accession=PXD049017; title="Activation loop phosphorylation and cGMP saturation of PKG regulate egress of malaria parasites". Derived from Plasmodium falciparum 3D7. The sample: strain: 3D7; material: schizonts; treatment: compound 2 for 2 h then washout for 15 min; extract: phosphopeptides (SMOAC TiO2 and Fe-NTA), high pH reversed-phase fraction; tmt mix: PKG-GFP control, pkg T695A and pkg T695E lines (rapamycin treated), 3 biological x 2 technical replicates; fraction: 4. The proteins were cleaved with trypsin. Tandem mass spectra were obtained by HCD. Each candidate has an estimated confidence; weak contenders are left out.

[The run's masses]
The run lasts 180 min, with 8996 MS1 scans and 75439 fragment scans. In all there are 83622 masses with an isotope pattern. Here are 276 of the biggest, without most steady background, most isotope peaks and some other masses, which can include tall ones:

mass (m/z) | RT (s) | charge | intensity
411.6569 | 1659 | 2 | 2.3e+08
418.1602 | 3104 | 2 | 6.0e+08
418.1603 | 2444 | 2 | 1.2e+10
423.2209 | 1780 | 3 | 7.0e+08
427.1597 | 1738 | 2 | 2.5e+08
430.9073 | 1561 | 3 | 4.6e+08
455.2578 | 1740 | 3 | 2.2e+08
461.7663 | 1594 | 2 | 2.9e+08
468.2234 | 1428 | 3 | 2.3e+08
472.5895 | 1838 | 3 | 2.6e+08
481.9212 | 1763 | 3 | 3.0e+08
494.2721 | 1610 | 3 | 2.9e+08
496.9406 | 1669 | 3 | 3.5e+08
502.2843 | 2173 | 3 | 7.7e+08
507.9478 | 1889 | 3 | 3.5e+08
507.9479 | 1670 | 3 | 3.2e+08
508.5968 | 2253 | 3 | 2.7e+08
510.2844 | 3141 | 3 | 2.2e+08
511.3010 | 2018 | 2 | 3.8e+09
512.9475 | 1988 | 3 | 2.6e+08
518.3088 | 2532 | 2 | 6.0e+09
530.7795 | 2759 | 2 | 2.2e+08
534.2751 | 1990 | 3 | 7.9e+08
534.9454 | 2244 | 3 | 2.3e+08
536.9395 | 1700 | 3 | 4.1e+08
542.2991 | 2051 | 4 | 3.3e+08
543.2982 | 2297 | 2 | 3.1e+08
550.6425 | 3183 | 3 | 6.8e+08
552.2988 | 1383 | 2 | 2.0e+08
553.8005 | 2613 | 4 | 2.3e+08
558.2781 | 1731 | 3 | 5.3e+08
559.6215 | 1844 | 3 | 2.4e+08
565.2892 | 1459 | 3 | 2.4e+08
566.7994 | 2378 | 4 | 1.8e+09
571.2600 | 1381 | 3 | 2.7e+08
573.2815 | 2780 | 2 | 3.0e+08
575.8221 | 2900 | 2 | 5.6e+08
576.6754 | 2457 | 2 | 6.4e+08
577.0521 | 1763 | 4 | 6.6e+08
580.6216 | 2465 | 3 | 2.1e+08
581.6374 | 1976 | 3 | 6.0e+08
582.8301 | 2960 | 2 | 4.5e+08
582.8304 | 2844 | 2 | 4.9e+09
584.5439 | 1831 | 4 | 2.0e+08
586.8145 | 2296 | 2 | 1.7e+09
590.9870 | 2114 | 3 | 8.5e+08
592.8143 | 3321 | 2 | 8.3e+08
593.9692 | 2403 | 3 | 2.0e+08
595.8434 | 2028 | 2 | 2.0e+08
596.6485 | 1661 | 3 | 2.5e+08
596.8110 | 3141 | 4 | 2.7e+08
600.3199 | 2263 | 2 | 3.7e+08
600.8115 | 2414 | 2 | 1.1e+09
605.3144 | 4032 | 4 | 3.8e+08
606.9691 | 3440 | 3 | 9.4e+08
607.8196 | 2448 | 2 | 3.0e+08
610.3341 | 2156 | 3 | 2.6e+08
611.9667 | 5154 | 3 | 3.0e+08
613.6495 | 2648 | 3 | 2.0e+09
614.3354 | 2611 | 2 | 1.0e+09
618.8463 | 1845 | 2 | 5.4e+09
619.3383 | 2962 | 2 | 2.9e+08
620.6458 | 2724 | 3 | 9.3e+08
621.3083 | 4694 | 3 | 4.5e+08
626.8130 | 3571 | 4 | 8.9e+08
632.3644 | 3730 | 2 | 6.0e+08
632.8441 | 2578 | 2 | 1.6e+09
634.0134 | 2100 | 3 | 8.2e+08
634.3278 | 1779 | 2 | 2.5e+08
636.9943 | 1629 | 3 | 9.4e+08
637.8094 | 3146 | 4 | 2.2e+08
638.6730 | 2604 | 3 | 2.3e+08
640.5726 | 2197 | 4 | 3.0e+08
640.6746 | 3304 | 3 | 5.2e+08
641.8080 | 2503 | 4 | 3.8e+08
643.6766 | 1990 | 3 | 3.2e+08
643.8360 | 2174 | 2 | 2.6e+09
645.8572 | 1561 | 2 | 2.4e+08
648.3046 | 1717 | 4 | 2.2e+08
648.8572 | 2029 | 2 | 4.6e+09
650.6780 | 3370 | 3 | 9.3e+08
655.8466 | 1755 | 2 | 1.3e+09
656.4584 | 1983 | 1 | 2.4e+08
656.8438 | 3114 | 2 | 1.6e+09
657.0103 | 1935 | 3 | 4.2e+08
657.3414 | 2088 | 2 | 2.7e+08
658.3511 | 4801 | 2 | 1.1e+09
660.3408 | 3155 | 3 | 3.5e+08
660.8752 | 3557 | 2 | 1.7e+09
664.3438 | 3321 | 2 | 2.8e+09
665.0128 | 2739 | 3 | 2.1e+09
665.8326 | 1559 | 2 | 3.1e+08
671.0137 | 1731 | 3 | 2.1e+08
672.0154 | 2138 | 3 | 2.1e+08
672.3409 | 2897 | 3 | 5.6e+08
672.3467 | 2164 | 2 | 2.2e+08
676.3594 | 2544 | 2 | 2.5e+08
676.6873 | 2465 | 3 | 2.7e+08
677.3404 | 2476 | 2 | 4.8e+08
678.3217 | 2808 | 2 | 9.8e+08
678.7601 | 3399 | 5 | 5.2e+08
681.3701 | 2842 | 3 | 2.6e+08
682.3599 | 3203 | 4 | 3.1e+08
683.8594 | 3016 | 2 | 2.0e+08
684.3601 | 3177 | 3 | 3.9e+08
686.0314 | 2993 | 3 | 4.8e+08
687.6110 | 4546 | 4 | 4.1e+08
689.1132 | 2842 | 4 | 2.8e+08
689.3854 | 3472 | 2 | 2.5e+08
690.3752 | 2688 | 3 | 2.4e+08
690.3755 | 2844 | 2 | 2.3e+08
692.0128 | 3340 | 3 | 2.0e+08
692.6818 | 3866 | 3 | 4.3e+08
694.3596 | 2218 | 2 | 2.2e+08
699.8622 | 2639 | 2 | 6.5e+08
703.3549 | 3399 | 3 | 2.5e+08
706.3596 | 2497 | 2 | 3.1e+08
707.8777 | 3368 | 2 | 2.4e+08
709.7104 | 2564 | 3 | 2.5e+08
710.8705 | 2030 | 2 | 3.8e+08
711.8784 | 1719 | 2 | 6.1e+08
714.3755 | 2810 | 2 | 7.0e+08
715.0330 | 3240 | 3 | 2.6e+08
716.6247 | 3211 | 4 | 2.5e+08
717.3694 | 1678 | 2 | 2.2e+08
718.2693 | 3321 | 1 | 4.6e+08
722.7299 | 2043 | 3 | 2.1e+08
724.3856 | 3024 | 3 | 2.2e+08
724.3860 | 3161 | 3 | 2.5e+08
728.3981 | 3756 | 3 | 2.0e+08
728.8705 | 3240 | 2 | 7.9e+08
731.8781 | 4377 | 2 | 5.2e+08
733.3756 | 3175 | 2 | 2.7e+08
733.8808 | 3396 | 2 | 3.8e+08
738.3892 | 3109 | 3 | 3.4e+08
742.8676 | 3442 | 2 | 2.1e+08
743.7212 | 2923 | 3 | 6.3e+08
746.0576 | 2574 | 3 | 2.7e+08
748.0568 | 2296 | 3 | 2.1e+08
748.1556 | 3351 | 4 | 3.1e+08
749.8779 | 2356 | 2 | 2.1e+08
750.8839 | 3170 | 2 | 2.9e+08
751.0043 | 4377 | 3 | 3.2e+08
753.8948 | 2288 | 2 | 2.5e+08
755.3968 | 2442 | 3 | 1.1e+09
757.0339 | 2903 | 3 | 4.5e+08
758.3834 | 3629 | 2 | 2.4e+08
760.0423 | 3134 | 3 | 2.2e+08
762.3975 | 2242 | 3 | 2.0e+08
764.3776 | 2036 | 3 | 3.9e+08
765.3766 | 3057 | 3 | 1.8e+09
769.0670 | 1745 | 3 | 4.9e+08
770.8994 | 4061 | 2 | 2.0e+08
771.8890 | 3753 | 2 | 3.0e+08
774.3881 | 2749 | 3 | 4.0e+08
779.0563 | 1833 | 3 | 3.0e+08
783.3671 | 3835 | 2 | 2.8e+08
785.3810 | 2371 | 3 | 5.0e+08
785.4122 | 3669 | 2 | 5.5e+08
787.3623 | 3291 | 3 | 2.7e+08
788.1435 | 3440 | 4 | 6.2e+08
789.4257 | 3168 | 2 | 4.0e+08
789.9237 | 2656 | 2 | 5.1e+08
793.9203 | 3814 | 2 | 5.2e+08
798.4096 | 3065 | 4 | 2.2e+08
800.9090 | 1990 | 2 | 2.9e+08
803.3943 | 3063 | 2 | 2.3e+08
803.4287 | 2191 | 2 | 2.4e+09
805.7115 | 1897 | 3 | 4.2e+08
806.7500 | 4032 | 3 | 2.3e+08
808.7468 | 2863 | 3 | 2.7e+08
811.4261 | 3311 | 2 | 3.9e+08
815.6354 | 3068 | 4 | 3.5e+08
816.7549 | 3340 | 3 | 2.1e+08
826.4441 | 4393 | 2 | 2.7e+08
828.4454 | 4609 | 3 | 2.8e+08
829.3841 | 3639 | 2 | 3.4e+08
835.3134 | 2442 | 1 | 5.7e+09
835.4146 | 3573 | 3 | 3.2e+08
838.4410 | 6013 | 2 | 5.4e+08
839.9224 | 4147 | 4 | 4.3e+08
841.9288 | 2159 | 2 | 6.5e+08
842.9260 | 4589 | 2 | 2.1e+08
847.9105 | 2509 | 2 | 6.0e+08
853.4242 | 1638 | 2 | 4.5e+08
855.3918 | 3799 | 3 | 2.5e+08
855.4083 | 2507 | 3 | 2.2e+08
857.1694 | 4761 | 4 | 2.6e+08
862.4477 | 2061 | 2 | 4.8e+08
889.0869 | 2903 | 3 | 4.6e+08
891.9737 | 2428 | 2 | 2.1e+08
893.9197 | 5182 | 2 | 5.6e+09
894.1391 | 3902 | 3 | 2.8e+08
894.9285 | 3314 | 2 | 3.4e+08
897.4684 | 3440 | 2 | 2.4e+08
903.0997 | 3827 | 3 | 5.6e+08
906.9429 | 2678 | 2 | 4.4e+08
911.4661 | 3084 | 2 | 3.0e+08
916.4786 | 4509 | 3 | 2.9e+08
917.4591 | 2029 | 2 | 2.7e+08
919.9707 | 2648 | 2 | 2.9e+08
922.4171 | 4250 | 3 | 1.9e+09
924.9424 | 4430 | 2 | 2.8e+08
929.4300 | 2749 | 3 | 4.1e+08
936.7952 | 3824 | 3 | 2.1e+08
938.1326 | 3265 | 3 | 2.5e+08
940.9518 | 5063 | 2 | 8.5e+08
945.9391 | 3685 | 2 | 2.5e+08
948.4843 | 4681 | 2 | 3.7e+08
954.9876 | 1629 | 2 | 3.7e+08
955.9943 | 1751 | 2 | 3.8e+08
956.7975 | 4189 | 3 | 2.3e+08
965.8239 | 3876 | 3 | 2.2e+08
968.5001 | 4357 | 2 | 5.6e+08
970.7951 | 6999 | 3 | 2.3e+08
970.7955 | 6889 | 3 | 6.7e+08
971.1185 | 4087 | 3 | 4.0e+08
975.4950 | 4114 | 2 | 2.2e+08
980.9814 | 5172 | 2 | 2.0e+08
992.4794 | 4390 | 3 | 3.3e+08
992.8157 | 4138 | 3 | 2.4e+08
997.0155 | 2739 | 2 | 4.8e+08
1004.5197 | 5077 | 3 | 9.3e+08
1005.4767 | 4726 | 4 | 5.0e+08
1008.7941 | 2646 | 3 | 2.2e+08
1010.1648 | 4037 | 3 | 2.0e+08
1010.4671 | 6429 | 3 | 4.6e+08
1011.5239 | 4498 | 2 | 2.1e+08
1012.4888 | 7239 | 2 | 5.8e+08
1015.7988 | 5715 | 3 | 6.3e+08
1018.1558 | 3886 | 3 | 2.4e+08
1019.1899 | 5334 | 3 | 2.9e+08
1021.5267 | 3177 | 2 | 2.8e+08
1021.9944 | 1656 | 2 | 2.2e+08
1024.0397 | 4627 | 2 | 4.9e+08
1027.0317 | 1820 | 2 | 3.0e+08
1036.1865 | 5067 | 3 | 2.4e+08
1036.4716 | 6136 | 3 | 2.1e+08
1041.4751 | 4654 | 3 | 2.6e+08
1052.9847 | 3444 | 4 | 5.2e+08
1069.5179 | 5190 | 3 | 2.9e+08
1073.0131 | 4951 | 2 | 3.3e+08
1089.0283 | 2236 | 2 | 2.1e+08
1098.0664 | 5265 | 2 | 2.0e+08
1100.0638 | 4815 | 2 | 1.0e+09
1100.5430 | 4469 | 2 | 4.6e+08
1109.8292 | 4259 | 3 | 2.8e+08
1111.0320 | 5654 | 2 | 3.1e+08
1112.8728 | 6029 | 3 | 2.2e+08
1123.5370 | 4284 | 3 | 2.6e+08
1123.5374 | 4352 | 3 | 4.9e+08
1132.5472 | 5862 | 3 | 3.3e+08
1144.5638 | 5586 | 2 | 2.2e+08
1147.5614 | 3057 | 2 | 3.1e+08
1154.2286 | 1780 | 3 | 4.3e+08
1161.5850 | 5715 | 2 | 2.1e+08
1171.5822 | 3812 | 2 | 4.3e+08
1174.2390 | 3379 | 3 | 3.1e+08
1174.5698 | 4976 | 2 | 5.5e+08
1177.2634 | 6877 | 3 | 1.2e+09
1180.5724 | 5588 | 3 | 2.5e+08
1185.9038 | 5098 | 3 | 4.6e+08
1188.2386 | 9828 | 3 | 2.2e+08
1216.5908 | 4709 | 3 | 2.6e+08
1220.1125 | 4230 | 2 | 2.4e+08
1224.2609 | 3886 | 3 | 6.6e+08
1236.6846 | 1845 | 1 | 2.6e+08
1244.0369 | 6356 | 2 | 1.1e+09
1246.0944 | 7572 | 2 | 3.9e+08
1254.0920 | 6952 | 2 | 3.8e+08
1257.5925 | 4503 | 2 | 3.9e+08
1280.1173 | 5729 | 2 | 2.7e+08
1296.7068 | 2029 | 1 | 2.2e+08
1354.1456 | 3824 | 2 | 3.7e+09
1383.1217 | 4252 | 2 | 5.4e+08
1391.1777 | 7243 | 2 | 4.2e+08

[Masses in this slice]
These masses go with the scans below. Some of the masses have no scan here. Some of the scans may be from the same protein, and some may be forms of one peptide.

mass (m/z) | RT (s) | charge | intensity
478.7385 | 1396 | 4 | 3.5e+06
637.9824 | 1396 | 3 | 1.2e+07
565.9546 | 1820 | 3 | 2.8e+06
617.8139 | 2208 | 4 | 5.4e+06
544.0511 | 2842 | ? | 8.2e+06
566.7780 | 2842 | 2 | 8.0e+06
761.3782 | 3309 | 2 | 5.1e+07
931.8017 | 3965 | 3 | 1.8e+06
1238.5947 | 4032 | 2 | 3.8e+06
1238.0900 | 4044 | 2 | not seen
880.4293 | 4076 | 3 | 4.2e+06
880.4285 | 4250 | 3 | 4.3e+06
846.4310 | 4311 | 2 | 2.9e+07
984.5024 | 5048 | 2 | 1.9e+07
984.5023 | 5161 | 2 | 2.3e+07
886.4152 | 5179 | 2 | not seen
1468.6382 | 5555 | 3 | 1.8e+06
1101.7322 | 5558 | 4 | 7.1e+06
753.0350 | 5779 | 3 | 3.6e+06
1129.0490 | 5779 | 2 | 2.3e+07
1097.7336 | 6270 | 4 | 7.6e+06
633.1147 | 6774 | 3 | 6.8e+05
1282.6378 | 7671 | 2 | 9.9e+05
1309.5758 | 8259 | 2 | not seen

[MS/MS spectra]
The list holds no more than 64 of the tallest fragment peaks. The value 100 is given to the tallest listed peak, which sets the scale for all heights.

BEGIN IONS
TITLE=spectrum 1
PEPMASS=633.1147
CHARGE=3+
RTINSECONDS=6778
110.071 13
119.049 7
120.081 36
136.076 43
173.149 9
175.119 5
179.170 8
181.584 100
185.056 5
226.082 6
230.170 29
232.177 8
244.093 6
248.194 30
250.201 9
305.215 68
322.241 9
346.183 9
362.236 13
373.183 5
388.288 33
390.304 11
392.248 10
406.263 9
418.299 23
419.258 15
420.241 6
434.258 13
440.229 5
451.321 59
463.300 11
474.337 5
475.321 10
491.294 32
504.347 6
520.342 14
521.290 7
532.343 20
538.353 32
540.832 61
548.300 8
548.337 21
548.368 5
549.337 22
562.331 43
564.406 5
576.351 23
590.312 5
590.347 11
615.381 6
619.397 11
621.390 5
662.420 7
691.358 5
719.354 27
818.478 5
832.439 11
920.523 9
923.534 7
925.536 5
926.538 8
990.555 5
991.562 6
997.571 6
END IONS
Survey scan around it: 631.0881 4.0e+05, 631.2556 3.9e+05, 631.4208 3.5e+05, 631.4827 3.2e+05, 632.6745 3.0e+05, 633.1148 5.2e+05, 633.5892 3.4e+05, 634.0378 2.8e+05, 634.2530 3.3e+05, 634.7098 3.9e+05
Ion assignments: no ion series assigned
Possible sequences: no peptide assigned

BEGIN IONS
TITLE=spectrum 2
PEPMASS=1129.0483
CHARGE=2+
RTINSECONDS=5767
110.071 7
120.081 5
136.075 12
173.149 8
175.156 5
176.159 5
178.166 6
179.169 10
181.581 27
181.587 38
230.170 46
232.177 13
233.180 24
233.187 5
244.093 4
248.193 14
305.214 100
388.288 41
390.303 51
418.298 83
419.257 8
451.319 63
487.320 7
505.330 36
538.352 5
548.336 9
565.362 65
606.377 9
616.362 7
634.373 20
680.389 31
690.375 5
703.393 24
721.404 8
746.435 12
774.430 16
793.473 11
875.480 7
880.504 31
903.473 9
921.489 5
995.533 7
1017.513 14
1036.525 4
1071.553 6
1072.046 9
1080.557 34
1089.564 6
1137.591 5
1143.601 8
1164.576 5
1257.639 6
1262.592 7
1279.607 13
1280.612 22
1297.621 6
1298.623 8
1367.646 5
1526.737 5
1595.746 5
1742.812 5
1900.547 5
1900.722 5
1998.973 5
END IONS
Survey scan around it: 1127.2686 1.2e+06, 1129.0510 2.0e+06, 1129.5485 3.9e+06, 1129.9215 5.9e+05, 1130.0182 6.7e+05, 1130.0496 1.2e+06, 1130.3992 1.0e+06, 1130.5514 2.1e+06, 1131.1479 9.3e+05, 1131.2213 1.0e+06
Ion assignments:
y1 451.32
y2 565.36
y3 680.39
y4 793.47
y5 880.50
y6 995.53
b1 418.30
b2 505.33
b3 634.37
y2-NH3 548.34
b2-H2O 487.32
b3-H2O 616.36
b4-H3PO4 703.39
b5-H3PO4 774.43
b6-H3PO4 903.47
b7-H3PO4 1017.51
b8-H3PO4 1164.58
b9-H3PO4 1279.61
a1 390.30
a3 606.38
int EN 244.09
F immonium 120.08
whole tag 305.21
Possible sequences: {"[TMTpro]-LSES[Phospho]AENFDSLDNK[TMTpro]": 0.99}
Source protein: 26S proteasome regulatory subunit RPN7, putative (PF3D7_1129200, Q8II71)

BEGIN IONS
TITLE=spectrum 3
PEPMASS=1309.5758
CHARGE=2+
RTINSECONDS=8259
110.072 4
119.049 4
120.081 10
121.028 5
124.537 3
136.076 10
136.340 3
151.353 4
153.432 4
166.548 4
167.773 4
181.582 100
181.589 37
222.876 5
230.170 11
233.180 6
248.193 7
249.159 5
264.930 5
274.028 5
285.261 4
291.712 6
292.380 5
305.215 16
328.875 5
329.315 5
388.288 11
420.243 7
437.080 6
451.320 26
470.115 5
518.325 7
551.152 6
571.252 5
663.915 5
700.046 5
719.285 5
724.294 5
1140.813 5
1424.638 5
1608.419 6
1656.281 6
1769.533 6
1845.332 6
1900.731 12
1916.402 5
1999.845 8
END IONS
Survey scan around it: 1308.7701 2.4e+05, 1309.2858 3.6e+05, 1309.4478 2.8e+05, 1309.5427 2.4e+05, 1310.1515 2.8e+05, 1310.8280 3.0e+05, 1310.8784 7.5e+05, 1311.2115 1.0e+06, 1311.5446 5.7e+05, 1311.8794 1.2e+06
Ion assignments: no ion series assigned
Possible sequences: unknown

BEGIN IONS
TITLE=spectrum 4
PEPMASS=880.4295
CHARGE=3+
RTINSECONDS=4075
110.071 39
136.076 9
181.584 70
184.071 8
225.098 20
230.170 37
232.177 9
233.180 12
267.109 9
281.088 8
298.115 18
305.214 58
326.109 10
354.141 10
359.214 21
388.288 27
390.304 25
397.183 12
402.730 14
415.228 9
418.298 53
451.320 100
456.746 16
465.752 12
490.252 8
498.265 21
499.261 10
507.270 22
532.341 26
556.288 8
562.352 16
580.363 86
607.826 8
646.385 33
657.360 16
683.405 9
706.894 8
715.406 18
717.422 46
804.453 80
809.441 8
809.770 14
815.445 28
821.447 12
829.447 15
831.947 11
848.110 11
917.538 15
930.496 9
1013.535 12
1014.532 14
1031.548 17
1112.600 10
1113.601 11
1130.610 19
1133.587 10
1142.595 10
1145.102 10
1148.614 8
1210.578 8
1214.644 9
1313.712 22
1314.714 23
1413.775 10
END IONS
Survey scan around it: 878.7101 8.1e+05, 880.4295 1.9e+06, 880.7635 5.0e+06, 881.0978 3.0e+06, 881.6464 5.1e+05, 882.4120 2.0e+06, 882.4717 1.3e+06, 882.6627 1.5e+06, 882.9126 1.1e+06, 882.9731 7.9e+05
Ion assignments:
y1 451.32
y2 580.36
y3 717.42
y3^2 359.21
y4 804.45
y4^2 402.73
y5 917.54
b1 418.30
b2 532.34
b3 646.39
y2-H2O 562.35
y8-H3PO4 1214.64
y8-H3PO4^2 607.83
y9-H3PO4 1313.71
y9-H3PO4^2 657.36
y10-H3PO4^2 706.89
b4-H3PO4 715.41
b5-H3PO4 829.45
b6-H3PO4 930.50
b7-H3PO4 1031.55
b8-H3PO4 1130.61
b8-H2O 1210.58
a1 390.30
int SH 225.10
int HE 267.11
int SHE 354.14
H immonium 110.07
whole tag 305.21
y9-H3PO4+i 1314.71
Possible sequences: {"[TMTpro]-INNS[Phospho]NTTVVS[Phospho]NNISHEK[TMTpro]": 0.95}
Source protein: Uncharacterized protein (PF3D7_0724100, Q8IBL1)

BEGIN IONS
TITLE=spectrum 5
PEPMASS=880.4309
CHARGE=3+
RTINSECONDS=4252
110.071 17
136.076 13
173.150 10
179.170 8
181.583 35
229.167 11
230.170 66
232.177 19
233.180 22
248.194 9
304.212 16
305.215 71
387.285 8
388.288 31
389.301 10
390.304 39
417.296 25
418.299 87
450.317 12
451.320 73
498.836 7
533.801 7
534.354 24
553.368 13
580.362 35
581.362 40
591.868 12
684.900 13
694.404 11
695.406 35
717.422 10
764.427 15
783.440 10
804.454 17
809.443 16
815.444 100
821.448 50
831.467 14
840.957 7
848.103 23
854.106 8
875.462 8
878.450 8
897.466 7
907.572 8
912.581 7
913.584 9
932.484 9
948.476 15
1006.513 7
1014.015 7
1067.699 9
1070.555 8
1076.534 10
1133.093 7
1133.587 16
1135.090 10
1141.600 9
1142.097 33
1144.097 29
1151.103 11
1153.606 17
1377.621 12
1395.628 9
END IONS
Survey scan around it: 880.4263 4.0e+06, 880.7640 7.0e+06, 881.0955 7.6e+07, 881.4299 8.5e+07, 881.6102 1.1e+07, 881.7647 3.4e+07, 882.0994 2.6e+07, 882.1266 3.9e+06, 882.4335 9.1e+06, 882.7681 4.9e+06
Ion assignments:
y1 451.32
y2 580.36
y3 717.42
y4 804.45
b1 418.30
a1 390.30
H immonium 110.07
whole tag 305.22
Possible sequences: {"[TMTpro]-INNS[Phospho]NT[Phospho]TVVSNNISHEK[TMTpro]": 0.25, "[TMTpro]-INNS[Phospho]NTT[Phospho]VVSNNISHEK[TMTpro]": 0.25, "[TMTpro]-INNS[Phospho]NTTVVS[Phospho]NNISHEK[TMTpro]": 0.25, "[TMTpro]-INNSNT[Phospho]TVVS[Phospho]NNISHEK[TMTpro]": 0.05, "other": 0.20}
Positional isomers that this scan does not fully resolve.
Source protein: Uncharacterized protein (PF3D7_0724100, Q8IBL1), if the peptide is right

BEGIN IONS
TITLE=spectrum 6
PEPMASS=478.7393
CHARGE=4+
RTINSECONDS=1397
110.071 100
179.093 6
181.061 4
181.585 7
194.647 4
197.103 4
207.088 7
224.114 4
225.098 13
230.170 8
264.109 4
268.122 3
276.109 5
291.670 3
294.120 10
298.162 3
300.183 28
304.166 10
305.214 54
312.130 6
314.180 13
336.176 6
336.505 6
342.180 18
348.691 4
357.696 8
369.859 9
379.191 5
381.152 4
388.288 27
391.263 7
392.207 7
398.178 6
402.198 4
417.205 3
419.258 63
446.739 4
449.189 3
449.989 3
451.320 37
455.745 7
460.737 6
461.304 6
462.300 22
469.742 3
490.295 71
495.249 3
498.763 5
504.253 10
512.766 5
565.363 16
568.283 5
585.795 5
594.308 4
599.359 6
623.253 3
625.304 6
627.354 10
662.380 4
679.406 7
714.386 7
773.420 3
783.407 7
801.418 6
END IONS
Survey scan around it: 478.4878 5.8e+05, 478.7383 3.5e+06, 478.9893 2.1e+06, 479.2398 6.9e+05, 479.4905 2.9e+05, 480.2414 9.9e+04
Ion assignments:
y1 451.32
y2 565.36
y3 679.41
b1 419.26
b2 490.30
b3 627.35
b3^2 314.18
b4 714.39
b4^2 357.70
y3-NH3 662.38
y8-H3PO4^2 594.31
b4-H2O^2 348.69
b5-H3PO4 783.41
b5-H3PO4^2 392.21
b6-H3PO4^2 460.74
b7-H3PO4^2 504.25
b8-H3PO4^2 568.28
b9-H3PO4^2 625.30
a1 391.26
a2 462.30
a3 599.36
int HS-CO 197.10
int HS-H2O 207.09
int HS 225.10
H immonium 110.07
whole tag 305.21
Possible sequences: {"[TMTpro]-NAHSS[Phospho]HSQNNK[TMTpro]": 0.50, "[TMTpro]-NAHSSHS[Phospho]QNNK[TMTpro]": 0.45}
Positional isomers that this scan does not fully resolve.
Source protein: Uncharacterized protein (PF3D7_0724100, Q8IBL1)

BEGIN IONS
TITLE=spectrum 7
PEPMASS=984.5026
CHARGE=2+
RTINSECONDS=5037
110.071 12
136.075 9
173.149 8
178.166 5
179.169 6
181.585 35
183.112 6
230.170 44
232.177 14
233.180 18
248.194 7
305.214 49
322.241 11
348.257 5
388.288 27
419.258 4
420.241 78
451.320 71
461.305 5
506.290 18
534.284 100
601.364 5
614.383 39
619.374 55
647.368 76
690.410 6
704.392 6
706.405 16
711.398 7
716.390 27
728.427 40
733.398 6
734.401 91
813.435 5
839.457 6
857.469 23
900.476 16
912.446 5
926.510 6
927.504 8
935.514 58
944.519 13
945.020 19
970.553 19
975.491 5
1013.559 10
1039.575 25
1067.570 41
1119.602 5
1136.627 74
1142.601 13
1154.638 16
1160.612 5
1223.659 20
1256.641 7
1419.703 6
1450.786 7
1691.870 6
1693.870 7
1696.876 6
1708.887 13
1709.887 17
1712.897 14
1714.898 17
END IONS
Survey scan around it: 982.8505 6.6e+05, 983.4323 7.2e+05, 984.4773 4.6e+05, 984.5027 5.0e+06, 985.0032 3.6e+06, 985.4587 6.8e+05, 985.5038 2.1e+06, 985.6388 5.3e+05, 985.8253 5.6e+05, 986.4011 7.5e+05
Ion assignments:
y1 451.32
y2 614.38
y3 728.43
y4 857.47
y5 970.55
b1 420.24
b2 534.28
b3 647.37
b4 734.40
y3-NH3 711.40
y4-H2O 839.46
y6-H3PO4 1039.58
y7-H3PO4 1136.63
y8-H3PO4 1223.66
y10-H3PO4 1450.79
b4-H2O 716.39
b5-H2O 813.44
b6-H3PO4 900.48
b7-H3PO4 1013.56
b8-H3PO4 1142.60
b9-H3PO4 1256.64
b10-H3PO4 1419.70
a2 506.29
a3 619.37
a4 706.41
precursor-H3PO4^2 935.51
precursor-H2O^2 975.49
Y immonium 136.08
whole tag 305.21
Possible sequences: {"[TMTpro]-DNISPS[Phospho]LENYK[TMTpro]": 0.98}
Source protein: CDC73 domain-containing protein, putative (PF3D7_0520700, Q8I3Q4)

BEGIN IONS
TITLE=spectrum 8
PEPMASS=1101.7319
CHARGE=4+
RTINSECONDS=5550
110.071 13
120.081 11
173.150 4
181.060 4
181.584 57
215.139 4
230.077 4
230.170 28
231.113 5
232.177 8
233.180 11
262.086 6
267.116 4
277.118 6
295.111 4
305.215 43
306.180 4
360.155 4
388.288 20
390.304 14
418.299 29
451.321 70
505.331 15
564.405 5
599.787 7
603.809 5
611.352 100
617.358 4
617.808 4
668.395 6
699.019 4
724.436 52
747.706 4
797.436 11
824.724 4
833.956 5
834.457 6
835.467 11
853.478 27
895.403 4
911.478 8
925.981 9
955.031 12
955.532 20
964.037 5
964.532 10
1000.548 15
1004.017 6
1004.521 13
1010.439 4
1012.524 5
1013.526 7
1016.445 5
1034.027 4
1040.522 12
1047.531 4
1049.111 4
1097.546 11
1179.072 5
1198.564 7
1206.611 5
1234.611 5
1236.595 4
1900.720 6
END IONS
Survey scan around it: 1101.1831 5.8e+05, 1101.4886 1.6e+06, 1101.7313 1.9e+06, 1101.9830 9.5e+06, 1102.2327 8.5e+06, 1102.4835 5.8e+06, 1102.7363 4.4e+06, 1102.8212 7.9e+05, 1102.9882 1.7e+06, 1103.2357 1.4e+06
Ion assignments:
y1 451.32
y2 611.35
y2^2 306.18
y3 724.44
y4 853.48
y5 1000.55
b1 418.30
b2 505.33
b3 668.40
b4 797.44
b5 911.48
b6 1040.52
b7 1097.55
b8 1234.61
b8^2 617.81
b9^2 833.96
y4-H2O 835.47
b11-H3PO4^2 925.98
b13-H3PO4^2 1047.53
a1 390.30
a6 1012.52
a8 1206.61
int DN 230.08
int NM[Oxidation] 262.09
int M[Oxidation]F-CO 267.12
int EF 277.12
int M[Oxidation]F 295.11
H immonium 110.07
F immonium 120.08
whole tag 305.22
b9^2+i 834.46
Possible sequences: {"[TMTpro]-ISYENEGHK[TMTpro]S[Phospho]DNEFDDNDDDDNM[Oxidation]FEIC[Carbamidomethyl]K[TMTpro]": 0.99}
Source protein: CDC73 domain-containing protein, putative (PF3D7_0520700, Q8I3Q4)

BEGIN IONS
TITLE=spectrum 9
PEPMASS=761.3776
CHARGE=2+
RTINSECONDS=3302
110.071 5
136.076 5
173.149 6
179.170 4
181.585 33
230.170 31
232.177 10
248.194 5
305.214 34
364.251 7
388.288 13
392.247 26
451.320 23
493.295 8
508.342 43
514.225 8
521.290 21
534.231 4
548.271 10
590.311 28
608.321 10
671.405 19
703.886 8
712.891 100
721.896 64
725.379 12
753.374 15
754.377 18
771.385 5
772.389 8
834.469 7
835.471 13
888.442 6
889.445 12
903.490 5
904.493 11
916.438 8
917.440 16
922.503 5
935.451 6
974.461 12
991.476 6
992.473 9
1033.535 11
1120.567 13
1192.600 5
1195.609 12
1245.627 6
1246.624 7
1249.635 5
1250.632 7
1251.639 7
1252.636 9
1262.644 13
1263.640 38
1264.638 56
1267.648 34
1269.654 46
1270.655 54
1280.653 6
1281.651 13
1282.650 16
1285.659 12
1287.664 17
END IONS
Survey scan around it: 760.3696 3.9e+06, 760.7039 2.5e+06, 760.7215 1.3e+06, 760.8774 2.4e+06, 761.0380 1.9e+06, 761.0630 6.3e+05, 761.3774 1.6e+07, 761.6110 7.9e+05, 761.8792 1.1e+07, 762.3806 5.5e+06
Ion assignments:
y1 451.32
y2 508.34
y3 671.41
y4 834.47
b1 392.25
b2 521.29
y5-H3PO4 903.49
b3-H3PO4 590.31
b4-H3PO4 753.37
b5-H3PO4 916.44
a1 364.25
a2 493.30
Y immonium 136.08
whole tag 305.21
Possible sequences: {"[TMTpro]-SES[Phospho]YYGK[TMTpro]": 0.99}
Source protein: Uncharacterized protein (PF3D7_0724100, Q8IBL1)

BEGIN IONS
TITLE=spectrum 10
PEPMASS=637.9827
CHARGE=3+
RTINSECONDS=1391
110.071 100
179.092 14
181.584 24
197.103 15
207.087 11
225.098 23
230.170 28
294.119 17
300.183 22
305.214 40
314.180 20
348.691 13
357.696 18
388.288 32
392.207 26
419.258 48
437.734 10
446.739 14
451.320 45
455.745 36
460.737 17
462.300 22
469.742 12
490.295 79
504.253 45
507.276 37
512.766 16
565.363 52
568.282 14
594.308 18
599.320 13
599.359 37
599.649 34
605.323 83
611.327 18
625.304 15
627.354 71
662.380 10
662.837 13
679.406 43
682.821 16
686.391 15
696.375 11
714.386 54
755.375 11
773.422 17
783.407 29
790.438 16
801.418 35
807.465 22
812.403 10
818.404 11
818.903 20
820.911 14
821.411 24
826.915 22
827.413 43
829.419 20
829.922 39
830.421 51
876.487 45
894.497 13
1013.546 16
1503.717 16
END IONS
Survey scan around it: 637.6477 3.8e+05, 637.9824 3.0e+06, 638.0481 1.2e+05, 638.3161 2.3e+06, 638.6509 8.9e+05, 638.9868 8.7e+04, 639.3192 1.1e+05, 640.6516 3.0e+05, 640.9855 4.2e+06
Ion assignments:
y1 451.32
y2 565.36
y3 679.41
y4 807.47
b1 419.26
b2 490.30
b3 627.35
b3^2 314.18
b4 714.39
b4^2 357.70
b5 801.42
b6^2 469.74
y3-NH3 662.38
y4-NH3 790.44
y5-H3PO4 876.49
y6-H3PO4 1013.55
y6-H3PO4^2 507.28
y8-H3PO4^2 594.31
y9-H3PO4^2 662.84
b4-H2O 696.38
b4-H2O^2 348.69
b5-H2O 783.41
b5-H2O^2 392.21
b6-H2O^2 460.74
b7-H3PO4^2 504.25
b8-H3PO4^2 568.28
b9-H3PO4^2 625.30
a2 462.30
a3 599.36
a4 686.39
a5 773.42
precursor-H3PO4^3 605.32
int HS-CO 197.10
int HS-H2O 207.09
int HS 225.10
H immonium 110.07
whole tag 305.21
Possible sequences: {"[TMTpro]-NAHSSHS[Phospho]QNNK[TMTpro]": 0.80, "[TMTpro]-NAHSS[Phospho]HSQNNK[TMTpro]": 0.15}
Positional isomers that this scan does not fully resolve.
Source protein: Uncharacterized protein (PF3D7_0724100, Q8IBL1)

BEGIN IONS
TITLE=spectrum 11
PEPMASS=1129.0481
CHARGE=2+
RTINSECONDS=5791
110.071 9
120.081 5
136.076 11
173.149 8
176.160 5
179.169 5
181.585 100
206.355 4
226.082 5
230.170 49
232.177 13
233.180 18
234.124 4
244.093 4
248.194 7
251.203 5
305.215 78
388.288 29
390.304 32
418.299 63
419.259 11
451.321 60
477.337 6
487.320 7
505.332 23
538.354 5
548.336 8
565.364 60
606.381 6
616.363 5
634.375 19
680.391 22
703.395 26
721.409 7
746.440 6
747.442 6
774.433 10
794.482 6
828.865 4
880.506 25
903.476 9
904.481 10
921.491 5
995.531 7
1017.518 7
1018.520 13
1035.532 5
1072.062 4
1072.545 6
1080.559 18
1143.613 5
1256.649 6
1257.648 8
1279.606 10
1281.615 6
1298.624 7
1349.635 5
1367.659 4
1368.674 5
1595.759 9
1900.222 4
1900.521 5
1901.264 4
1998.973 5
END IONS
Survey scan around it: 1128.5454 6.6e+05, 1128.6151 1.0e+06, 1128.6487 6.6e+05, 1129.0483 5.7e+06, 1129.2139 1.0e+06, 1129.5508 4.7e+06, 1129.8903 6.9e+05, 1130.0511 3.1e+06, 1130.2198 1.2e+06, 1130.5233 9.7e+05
Same precursor as scan 2 and at about the same time. The peaks in common include scan 2's b1, b2, b3, y1, y2, y3, y5 and y6.
Ion assignments:
y1 451.32
y2 565.36
y3 680.39
y5 880.51
y6 995.53
y8 1256.65
b1 418.30
b2 505.33
b3 634.38
y2-NH3 548.34
y9-NH3 1368.67
b2-H2O 487.32
b3-H2O 616.36
b4-H3PO4 703.40
b5-H3PO4 774.43
b6-H3PO4 903.48
b7-H3PO4 1017.52
b9-H3PO4 1279.61
a1 390.30
a2 477.34
a3 606.38
int EN-H2O 226.08
int EN 244.09
F immonium 120.08
whole tag 305.22
b6-H3PO4+i 904.48
y8+i 1257.65
Possible sequences: {"[TMTpro]-LSES[Phospho]AENFDSLDNK[TMTpro]": 0.99}
Source protein: 26S proteasome regulatory subunit RPN7, putative (PF3D7_1129200, Q8II71)

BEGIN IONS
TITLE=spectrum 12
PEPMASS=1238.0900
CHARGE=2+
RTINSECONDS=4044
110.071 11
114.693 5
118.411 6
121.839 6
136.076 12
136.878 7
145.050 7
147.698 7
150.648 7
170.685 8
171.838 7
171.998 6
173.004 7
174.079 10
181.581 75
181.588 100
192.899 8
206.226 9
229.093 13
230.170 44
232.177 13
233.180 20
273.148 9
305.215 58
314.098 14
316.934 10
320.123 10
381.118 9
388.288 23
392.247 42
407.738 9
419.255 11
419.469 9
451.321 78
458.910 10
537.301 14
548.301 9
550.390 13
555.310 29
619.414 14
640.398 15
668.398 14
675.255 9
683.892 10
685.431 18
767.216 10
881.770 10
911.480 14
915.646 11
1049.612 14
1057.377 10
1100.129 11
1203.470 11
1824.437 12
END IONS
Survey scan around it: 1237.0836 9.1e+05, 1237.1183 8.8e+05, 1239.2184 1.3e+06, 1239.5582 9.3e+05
Ion assignments:
y1 451.32
y2 550.39
b1 392.25
b2 555.31
b3 668.40
b5 911.48
y3-H3PO4 619.41
b2-H2O 537.30
a3 640.40
Y immonium 136.08
whole tag 305.22
Possible sequences: {"[TMTpro]-SYINENNNNNNYS[Phospho]VK[TMTpro]": 0.65, "other": 0.35}
Source protein: Uncharacterized protein (PF3D7_0724100, Q8IBL1), if the peptide is right

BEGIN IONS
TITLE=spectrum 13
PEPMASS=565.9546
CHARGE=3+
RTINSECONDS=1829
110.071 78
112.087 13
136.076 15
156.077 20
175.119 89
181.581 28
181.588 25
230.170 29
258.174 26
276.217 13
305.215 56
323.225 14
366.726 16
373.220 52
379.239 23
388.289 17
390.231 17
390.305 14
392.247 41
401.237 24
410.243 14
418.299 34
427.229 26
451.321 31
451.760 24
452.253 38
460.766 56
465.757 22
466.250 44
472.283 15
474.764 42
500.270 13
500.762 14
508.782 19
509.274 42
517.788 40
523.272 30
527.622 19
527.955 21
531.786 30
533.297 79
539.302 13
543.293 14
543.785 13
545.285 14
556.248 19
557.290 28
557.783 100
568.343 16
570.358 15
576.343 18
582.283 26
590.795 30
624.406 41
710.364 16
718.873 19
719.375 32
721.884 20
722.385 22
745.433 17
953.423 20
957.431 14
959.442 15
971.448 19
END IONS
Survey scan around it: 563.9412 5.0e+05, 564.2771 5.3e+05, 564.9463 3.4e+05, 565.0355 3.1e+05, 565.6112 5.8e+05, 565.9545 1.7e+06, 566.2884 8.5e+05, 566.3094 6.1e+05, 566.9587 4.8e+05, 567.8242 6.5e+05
Ion assignments:
y1 175.12
y4^2 258.17
y6 745.43
y6^2 373.22
b1 418.30
y10-H3PO4^2 590.80
b5-H3PO4^2 427.23
a1 390.31
precursor-H3PO4^3 533.30
H immonium 110.07
R-NH3 immonium 112.09
whole tag 305.22
Possible sequences: {"[TMTpro]-LHS[Phospho]NDTEALRR": 0.90}
Source protein: Uncharacterized protein (PF3D7_0724100, Q8IBL1)

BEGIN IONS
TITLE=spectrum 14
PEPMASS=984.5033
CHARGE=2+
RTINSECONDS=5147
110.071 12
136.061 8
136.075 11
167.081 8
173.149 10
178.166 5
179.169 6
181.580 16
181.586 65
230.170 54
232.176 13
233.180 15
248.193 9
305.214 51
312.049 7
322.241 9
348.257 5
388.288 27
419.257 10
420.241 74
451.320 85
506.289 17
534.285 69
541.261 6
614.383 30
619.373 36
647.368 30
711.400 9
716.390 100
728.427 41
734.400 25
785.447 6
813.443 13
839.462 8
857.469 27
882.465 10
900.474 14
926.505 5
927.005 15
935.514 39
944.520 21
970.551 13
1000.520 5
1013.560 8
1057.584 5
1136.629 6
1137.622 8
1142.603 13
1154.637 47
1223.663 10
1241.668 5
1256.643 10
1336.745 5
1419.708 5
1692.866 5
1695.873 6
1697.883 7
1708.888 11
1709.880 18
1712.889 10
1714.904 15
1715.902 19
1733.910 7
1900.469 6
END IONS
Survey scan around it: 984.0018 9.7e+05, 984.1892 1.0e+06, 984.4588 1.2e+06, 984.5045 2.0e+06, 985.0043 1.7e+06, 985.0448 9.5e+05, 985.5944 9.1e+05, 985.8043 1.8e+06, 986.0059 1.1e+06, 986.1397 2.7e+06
The same precursor as scan 7, but 2 min later. A modification may sit on another residue here, which would move the fragments between the two sites. Shared peaks include scan 7's b1, b2, b3, y1, y2, y3, y4 and y5.
Ion assignments:
y1 451.32
y2 614.38
y3 728.43
y4 857.47
y5 970.55
y6 1057.58
y7 1154.64
b1 420.24
b2 534.29
b3 647.37
y3-NH3 711.40
y4-H2O 839.46
y7-H2O 1136.63
y7-NH3 1137.62
y8-H3PO4 1223.66
y9-H3PO4 1336.75
b4-H3PO4 716.39
b5-H3PO4 813.44
b6-H3PO4 900.47
b7-H3PO4 1013.56
b8-H3PO4 1142.60
b9-H3PO4 1256.64
b10-H3PO4 1419.71
a2 506.29
a3 619.37
precursor-H3PO4^2 935.51
int PSLEN 541.26
Y immonium 136.08
whole tag 305.21
Possible sequences: {"[TMTpro]-DNIS[Phospho]PSLENYK[TMTpro]": 0.98}
Source protein: CDC73 domain-containing protein, putative (PF3D7_0520700, Q8I3Q4)

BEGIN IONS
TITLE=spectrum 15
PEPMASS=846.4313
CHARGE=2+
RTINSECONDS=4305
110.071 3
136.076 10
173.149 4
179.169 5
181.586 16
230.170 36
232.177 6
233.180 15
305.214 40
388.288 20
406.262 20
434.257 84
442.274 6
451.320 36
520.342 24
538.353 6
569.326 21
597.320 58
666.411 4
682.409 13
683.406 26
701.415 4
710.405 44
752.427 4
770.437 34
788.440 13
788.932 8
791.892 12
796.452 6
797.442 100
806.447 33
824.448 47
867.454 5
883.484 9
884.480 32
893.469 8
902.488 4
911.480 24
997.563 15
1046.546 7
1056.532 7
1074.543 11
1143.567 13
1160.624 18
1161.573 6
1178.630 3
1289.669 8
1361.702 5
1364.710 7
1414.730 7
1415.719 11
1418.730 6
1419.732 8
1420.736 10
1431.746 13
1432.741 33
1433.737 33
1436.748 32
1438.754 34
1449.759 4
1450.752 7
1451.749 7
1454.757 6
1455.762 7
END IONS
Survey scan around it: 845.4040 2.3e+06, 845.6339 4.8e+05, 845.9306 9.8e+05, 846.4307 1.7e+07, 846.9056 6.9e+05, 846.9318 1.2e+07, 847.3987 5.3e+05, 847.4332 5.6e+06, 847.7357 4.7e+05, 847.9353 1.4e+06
Ion assignments:
y1 451.32
b1 434.26
b2 597.32
b3 710.41
b4 824.45
b5 911.48
b6 1074.54
y2-H3PO4 520.34
y3-H3PO4 683.41
y4-H3PO4 770.44
y5-H3PO4 884.48
y6-H3PO4 997.56
y7-H3PO4 1160.62
b5-H2O 893.47
b6-H2O 1056.53
b7-H3PO4 1143.57
a1 406.26
a2 569.33
a3 682.41
a4 796.45
a5 883.48
a6 1046.55
precursor-H3PO4^2 797.44
Y immonium 136.08
whole tag 305.21
Possible sequences: {"[TMTpro]-EYLNSYS[Phospho]K[TMTpro]": 0.98}
Source protein: Uncharacterized protein (PF3D7_0724100, Q8IBL1)

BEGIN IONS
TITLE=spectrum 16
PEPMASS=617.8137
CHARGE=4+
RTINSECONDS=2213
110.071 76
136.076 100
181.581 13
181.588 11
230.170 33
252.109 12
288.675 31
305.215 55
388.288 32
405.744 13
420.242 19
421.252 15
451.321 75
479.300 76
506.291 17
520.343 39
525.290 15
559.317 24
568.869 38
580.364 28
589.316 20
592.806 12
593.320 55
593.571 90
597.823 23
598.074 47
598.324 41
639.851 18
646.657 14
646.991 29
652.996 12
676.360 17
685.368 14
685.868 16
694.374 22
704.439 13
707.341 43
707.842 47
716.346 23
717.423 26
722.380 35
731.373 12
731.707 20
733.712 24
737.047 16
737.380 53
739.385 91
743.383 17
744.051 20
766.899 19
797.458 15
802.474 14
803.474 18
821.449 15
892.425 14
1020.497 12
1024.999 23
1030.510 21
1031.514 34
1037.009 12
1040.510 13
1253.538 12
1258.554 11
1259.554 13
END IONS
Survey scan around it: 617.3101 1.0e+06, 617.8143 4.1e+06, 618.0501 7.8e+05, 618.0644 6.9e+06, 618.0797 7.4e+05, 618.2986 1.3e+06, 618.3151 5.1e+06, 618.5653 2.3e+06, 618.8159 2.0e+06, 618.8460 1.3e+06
Ion assignments:
y1 451.32
y5^2 479.30
y13^2 1025.00
b1 420.24
b2^2 288.68
y3-NH3 704.44
y4-NH3^2 421.25
y9-H3PO4^2 685.37
y10-H3PO4^2 766.90
b2-NH3 559.32
b3-NH3 722.38
b4-NH3 821.45
b7-H3PO4^2 592.81
b9-H3PO4^2 707.34
precursor-H3PO4^4 593.32
H immonium 110.07
Y immonium 136.08
whole tag 305.22
precursor-H3PO4^4+i 593.57
y9-H3PO4^2+i 685.87
b9-H3PO4^2+i 707.84
Possible sequences: {"[TMTpro]-DRYVYNS[Phospho]NDVHNRK[TMTpro]": 0.99}
Source protein: Uncharacterized protein (PF3D7_0724100, Q8IBL1)

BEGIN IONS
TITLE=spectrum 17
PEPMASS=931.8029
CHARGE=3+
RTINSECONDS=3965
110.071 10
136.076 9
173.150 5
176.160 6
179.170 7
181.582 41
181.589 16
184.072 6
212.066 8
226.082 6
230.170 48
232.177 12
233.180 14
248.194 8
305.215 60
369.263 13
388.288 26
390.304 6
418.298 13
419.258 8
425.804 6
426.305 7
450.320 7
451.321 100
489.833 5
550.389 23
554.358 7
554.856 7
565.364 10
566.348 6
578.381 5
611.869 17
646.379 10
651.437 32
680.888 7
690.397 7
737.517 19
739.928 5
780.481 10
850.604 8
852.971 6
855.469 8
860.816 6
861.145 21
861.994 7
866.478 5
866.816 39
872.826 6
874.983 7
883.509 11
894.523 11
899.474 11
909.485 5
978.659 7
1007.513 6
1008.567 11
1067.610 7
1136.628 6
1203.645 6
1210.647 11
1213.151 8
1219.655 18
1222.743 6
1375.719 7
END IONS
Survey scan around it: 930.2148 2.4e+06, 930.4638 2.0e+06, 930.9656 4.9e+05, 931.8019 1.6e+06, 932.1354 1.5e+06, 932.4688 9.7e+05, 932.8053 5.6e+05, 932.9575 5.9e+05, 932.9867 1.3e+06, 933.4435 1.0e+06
Ion assignments:
y1 451.32
y2 550.39
y3 651.44
y4 780.48
y5 894.52
y6 1008.57
y7 1136.63
b1 737.52
b1^2 369.26
b2 850.60
b2^2 425.80
b3 978.66
b3^2 489.83
b4^2 554.36
b5^2 611.87
y8-H3PO4 1219.66
b6-H3PO4^2 646.38
whole tag 305.22
b4^2+i 554.86
Possible sequences: {"[TMTpro]-K[TMTpro]IQEDS[Phospho]ST[Phospho]QNNETVK[TMTpro]": 0.55, "[TMTpro]-K[TMTpro]IQEDS[Phospho]S[Phospho]TQNNETVK[TMTpro]": 0.35, "[TMTpro]-K[TMTpro]IQEDSS[Phospho]T[Phospho]QNNETVK[TMTpro]": 0.05}
Positional isomers that this scan does not fully resolve.
Source protein: Uncharacterized protein (PF3D7_0724100, Q8IBL1)

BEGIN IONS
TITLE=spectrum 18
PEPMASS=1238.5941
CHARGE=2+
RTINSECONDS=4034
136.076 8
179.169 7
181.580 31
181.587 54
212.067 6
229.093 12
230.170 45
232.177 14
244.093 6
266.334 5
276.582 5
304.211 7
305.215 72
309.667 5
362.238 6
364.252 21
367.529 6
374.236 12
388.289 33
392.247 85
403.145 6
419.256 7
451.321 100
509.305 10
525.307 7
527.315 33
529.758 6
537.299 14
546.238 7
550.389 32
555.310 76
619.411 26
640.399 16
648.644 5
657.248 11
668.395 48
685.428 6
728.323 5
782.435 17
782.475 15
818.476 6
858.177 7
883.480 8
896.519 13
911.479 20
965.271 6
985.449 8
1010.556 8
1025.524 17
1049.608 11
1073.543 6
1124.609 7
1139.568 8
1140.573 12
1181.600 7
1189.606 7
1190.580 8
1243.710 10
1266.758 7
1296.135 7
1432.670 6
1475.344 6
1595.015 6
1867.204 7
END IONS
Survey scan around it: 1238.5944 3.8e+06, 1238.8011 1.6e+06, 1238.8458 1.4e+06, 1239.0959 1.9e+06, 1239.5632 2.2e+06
Ion assignments:
y1 451.32
y2 550.39
b1 392.25
b2 555.31
b3 668.40
b4 782.44
b5 911.48
b6 1025.52
b7 1139.57
y3-H3PO4 619.41
y4-H3PO4 782.48
y5-H3PO4 896.52
y6-H3PO4 1010.56
y7-H3PO4 1124.61
b2-H2O 537.30
a1 364.25
a2 527.32
a3 640.40
a5 883.48
int NN 229.09
int NE 244.09
Y immonium 136.08
whole tag 305.22
b7+i 1140.57
Possible sequences: {"[TMTpro]-SYINENNNNNNYS[Phospho]VK[TMTpro] with an M+1 precursor": 0.98}
Source protein: Uncharacterized protein (PF3D7_0724100, Q8IBL1)

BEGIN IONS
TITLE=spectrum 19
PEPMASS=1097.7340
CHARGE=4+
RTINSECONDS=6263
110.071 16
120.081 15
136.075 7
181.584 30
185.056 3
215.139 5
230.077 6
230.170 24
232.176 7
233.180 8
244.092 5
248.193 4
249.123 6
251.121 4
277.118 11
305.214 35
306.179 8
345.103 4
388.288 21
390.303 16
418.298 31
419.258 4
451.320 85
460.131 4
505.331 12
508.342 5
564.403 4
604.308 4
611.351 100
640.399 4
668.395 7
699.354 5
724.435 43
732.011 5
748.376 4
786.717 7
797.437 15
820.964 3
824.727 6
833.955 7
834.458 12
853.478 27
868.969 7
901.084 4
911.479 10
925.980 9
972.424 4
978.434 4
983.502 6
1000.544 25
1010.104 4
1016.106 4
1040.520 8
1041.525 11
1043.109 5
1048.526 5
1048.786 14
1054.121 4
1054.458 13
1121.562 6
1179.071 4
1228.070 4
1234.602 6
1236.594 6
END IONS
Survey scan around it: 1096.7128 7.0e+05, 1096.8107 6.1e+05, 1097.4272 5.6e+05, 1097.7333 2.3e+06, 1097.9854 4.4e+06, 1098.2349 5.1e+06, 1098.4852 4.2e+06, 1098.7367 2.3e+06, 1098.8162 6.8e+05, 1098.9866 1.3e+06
Compared with scan 8, the neutral mass is about 15.99 Da lighter. The peaks in common include scan 8's b8, b9^2, y1, y2, y2^2, y3, y4 and y5.
Ion assignments:
y1 451.32
y2 611.35
y2^2 306.18
y3 724.44
y4 853.48
y5 1000.54
b1 418.30
b2 505.33
b3 668.40
b4 797.44
b5 911.48
b6 1040.52
b8 1234.60
b9^2 833.96
b11-H3PO4^2 925.98
a1 390.30
a3 640.40
int DN 230.08
int EN 244.09
int EF-CO 249.12
int EF 277.12
int DDN 345.10
int DDND 460.13
H immonium 110.07
F immonium 120.08
Y immonium 136.08
whole tag 305.21
b9^2+i 834.46
Possible sequences: {"[TMTpro]-ISYENEGHK[TMTpro]S[Phospho]DNEFDDNDDDDNMFEIC[Carbamidomethyl]K[TMTpro]": 0.99}
Source protein: CDC73 domain-containing protein, putative (PF3D7_0520700, Q8I3Q4)

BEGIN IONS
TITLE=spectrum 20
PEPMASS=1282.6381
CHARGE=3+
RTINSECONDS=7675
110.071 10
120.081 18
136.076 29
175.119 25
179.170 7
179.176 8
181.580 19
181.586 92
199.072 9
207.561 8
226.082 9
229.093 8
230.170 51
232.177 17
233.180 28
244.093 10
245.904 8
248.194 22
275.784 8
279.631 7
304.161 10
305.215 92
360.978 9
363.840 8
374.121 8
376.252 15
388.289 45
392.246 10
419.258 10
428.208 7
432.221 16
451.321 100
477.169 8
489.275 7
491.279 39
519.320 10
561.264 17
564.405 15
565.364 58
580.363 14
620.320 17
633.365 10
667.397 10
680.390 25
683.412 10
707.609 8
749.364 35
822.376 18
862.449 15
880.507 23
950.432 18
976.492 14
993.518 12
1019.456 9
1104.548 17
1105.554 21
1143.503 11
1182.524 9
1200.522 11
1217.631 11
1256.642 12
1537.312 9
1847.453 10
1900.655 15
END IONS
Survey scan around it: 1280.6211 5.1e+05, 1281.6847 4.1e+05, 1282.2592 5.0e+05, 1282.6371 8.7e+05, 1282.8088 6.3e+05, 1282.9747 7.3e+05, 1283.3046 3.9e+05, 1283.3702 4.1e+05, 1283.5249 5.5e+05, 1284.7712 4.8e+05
Ion assignments:
y1 451.32
y2 565.36
y3 680.39
y5 880.51
y8 1256.64
b1 376.25
b2 491.28
b3 620.32
b4 749.36
b5 862.45
b6 976.49
b7 1104.55
b8 1217.63
int DEE 374.12
F immonium 120.08
whole tag 305.22
b7+i 1105.55
Possible sequences: {"[TMTpro]-ADEELNQIENK[TMTpro]LS[Phospho]ESAENFDSLDNK[TMTpro] with an M+1 precursor": 0.55, "[TMTpro]-ADEELNQIENK[TMTpro]LSES[Phospho]AENFDSLDNK[TMTpro] with an M+1 precursor": 0.40}
Positional isomers that this scan does not fully resolve.
Source protein: 26S proteasome regulatory subunit RPN7, putative (PF3D7_1129200, Q8II71)

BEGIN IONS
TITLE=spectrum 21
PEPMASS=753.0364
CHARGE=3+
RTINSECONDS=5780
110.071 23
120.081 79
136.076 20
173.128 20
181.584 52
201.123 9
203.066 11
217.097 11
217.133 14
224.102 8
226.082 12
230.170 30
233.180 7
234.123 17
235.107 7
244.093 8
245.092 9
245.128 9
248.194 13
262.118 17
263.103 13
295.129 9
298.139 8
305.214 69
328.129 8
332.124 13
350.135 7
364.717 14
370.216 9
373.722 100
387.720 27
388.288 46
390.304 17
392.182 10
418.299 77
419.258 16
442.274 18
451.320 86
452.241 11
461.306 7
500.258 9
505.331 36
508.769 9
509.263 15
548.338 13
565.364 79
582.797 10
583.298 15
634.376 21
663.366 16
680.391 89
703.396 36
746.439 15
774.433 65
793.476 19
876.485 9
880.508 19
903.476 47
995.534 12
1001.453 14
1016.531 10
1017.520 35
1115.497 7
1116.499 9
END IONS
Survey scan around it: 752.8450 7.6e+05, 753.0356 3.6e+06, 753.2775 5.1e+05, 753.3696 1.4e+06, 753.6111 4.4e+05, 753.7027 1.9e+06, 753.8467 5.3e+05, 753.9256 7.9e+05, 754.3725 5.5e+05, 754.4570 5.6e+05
Same neutral mass as scan 2, in a different charge state and at about the same time. The peaks in common include scan 2's b2, b3, y1, y2, y3, y4, y5 and y6.
Ion assignments:
y1 451.32
y2 565.36
y3 680.39
y4 793.48
y5 880.51
y6 995.53
b1 418.30
b2 505.33
b3 634.38
b6 1001.45
b7 1115.50
y2-NH3 548.34
y3-NH3 663.37
b4-H3PO4 703.40
b5-H3PO4 774.43
b6-H3PO4 903.48
b7-H3PO4 1017.52
a1 390.30
int SL-CO 173.13
int SL 201.12
int DS 203.07
int EN-H2O 226.08
int NF-CO 234.12
int FD-CO 235.11
int EN 244.09
int NF 262.12
int FD 263.10
int FDS-H2O 332.12
int FDS 350.14
F immonium 120.08
whole tag 305.21
b7+i 1116.50
Possible sequences: {"[TMTpro]-LSES[Phospho]AENFDSLDNK[TMTpro]": 0.99}
Source protein: 26S proteasome regulatory subunit RPN7, putative (PF3D7_1129200, Q8II71)

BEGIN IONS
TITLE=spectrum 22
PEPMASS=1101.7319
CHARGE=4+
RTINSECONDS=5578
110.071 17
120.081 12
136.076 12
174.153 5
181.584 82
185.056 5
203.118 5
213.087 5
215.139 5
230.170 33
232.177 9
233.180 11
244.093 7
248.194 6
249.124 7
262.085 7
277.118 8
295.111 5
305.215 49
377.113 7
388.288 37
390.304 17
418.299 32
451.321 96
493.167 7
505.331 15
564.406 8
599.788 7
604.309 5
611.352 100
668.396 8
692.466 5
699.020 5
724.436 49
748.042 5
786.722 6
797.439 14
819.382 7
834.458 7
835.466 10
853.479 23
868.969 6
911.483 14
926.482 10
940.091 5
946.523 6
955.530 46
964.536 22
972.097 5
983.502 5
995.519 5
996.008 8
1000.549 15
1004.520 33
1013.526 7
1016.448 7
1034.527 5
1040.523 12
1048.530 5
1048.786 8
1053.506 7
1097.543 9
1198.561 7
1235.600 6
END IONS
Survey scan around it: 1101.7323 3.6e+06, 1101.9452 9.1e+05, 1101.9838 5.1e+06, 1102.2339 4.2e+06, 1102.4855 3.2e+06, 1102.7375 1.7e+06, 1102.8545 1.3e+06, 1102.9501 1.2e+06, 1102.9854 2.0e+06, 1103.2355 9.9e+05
The same precursor as scan 8 and at about the same time. Recurring here: that scan's b5, b6, b7, y1, y2, y3, y4 and y5.
Ion assignments:
y1 451.32
y2 611.35
y3 724.44
y4 853.48
y5 1000.55
b1 418.30
b2 505.33
b3 668.40
b4 797.44
b5 911.48
b6 1040.52
b7 1097.54
y4-H2O 835.47
a1 390.30
int EN 244.09
int EF-CO 249.12
int NM[Oxidation] 262.09
int EF 277.12
int M[Oxidation]F 295.11
int DNM[Oxidation] 377.11
H immonium 110.07
F immonium 120.08
Y immonium 136.08
whole tag 305.22
Possible sequences: {"[TMTpro]-ISYENEGHK[TMTpro]S[Phospho]DNEFDDNDDDDNM[Oxidation]FEIC[Carbamidomethyl]K[TMTpro]": 0.90}
Source protein: CDC73 domain-containing protein, putative (PF3D7_0520700, Q8I3Q4)

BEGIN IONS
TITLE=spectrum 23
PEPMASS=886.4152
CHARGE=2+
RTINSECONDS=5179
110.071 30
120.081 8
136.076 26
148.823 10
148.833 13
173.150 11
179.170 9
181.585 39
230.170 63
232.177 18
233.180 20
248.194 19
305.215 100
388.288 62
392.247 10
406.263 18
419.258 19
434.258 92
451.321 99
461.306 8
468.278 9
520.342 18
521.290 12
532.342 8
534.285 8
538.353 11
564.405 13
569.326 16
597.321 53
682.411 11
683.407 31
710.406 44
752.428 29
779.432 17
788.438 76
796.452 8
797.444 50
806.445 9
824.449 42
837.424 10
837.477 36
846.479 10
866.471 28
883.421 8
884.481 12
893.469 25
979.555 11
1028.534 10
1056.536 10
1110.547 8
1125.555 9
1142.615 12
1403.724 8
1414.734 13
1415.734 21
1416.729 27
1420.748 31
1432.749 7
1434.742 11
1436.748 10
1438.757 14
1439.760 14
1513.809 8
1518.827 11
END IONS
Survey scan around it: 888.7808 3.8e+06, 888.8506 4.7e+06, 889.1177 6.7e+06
Compared with scan 15, the neutral mass is about 79.97 Da heavier. Shared peaks include scan 15's b1, b2, b3, b4 and y1.
Ion assignments:
y1 451.32
b1 434.26
b2 597.32
b3 710.41
b4 824.45
y2-H3PO4 520.34
y3-H3PO4 683.41
b4-H2O 806.45
b5-H3PO4 893.47
b6-H3PO4 1056.54
a1 406.26
a2 569.33
a3 682.41
a4 796.45
precursor-H3PO4^2 837.42
Y immonium 136.08
whole tag 305.22
Possible sequences: {"[TMTpro]-EYLNS[Phospho]YS[Phospho]K[TMTpro]": 0.98}
Source protein: Uncharacterized protein (PF3D7_0724100, Q8IBL1)

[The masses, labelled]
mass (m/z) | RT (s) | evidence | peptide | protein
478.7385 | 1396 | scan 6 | [TMTpro]-NAHSS[Phospho]HSQNNK[TMTpro] (site uncertain) | Uncharacterized protein (Q8IBL1)
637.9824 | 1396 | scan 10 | [TMTpro]-NAHSSHS[Phospho]QNNK[TMTpro] (site uncertain) | Uncharacterized protein (Q8IBL1)
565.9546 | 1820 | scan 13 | [TMTpro]-LHS[Phospho]NDTEALRR | Uncharacterized protein (Q8IBL1)
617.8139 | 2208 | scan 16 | [TMTpro]-DRYVYNS[Phospho]NDVHNRK[TMTpro] | Uncharacterized protein (Q8IBL1)
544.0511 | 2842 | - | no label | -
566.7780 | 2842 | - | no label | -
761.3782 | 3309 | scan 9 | [TMTpro]-SES[Phospho]YYGK[TMTpro] | Uncharacterized protein (Q8IBL1)
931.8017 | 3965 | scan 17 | [TMTpro]-K[TMTpro]IQEDS[Phospho]ST[Phospho]QNNETVK[TMTpro] (site uncertain) | Uncharacterized protein (Q8IBL1)
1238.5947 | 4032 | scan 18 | [TMTpro]-SYINENNNNNNYS[Phospho]VK[TMTpro] with an M+1 precursor | Uncharacterized protein (Q8IBL1)
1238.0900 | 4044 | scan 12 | [TMTpro]-SYINENNNNNNYS[Phospho]VK[TMTpro] (uncertain) | Uncharacterized protein (Q8IBL1), if the peptide is right
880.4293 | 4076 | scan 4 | [TMTpro]-INNS[Phospho]NTTVVS[Phospho]NNISHEK[TMTpro] | Uncharacterized protein (Q8IBL1)
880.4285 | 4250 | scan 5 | [TMTpro]-INNS[Phospho]NT[Phospho]TVVSNNISHEK[TMTpro] (only a guess) | Uncharacterized protein (Q8IBL1), if the peptide is right
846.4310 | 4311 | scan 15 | [TMTpro]-EYLNSYS[Phospho]K[TMTpro] | Uncharacterized protein (Q8IBL1)
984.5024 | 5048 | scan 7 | [TMTpro]-DNISPS[Phospho]LENYK[TMTpro] | CDC73 domain-containing protein, putative (Q8I3Q4)
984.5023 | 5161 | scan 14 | [TMTpro]-DNIS[Phospho]PSLENYK[TMTpro] | CDC73 domain-containing protein, putative (Q8I3Q4)
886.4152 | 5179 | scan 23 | [TMTpro]-EYLNS[Phospho]YS[Phospho]K[TMTpro] | Uncharacterized protein (Q8IBL1)
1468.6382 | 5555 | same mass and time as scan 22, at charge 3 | [TMTpro]-ISYENEGHK[TMTpro]S[Phospho]DNEFDDNDDDDNM[Oxidation]FEIC[Carbamidomethyl]K[TMTpro] | CDC73 domain-containing protein, putative (Q8I3Q4)
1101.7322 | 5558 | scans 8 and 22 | [TMTpro]-ISYENEGHK[TMTpro]S[Phospho]DNEFDDNDDDDNM[Oxidation]FEIC[Carbamidomethyl]K[TMTpro] | CDC73 domain-containing protein, putative (Q8I3Q4)
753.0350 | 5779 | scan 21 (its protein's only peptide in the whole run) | [TMTpro]-LSES[Phospho]AENFDSLDNK[TMTpro] | 26S proteasome regulatory subunit RPN7, putative (Q8II71) (rests on one peptide)
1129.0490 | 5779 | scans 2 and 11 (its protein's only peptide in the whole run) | [TMTpro]-LSES[Phospho]AENFDSLDNK[TMTpro] | 26S proteasome regulatory subunit RPN7, putative (Q8II71) (rests on one peptide)
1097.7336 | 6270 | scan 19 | [TMTpro]-ISYENEGHK[TMTpro]S[Phospho]DNEFDDNDDDDNMFEIC[Carbamidomethyl]K[TMTpro] | CDC73 domain-containing protein, putative (Q8I3Q4)
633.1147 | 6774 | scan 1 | no label | -
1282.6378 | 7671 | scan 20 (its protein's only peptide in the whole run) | [TMTpro]-ADEELNQIENK[TMTpro]LS[Phospho]ESAENFDSLDNK[TMTpro] with an M+1 precursor (site uncertain) | 26S proteasome regulatory subunit RPN7, putative (Q8II71) (rests on one peptide)
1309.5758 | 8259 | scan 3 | no label | -

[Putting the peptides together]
- Scans 2, 11, 20 and 21: 2 peptides of 26S proteasome regulatory subunit RPN7, putative (PF3D7_1129200, Q8II71). These scans cover residues 81-105 of its 393 residues.
- Scans 4, 6, 9, 10, 13, 15, 16, 17, 18 and 23: 8 peptides of Uncharacterized protein (PF3D7_0724100, Q8IBL1). These scans cover residues 243-257, 372-388, 435-445, 449-459, 476-490, 929-943 and 958-971 of its 1003 residues. Scans 5 and 12 may belong here too.
- Scans 7, 8, 14, 19 and 22: 2 peptides of CDC73 domain-containing protein, putative (PF3D7_0520700, Q8I3Q4). These scans cover residues 485-495 and 607-634 of its 974 residues.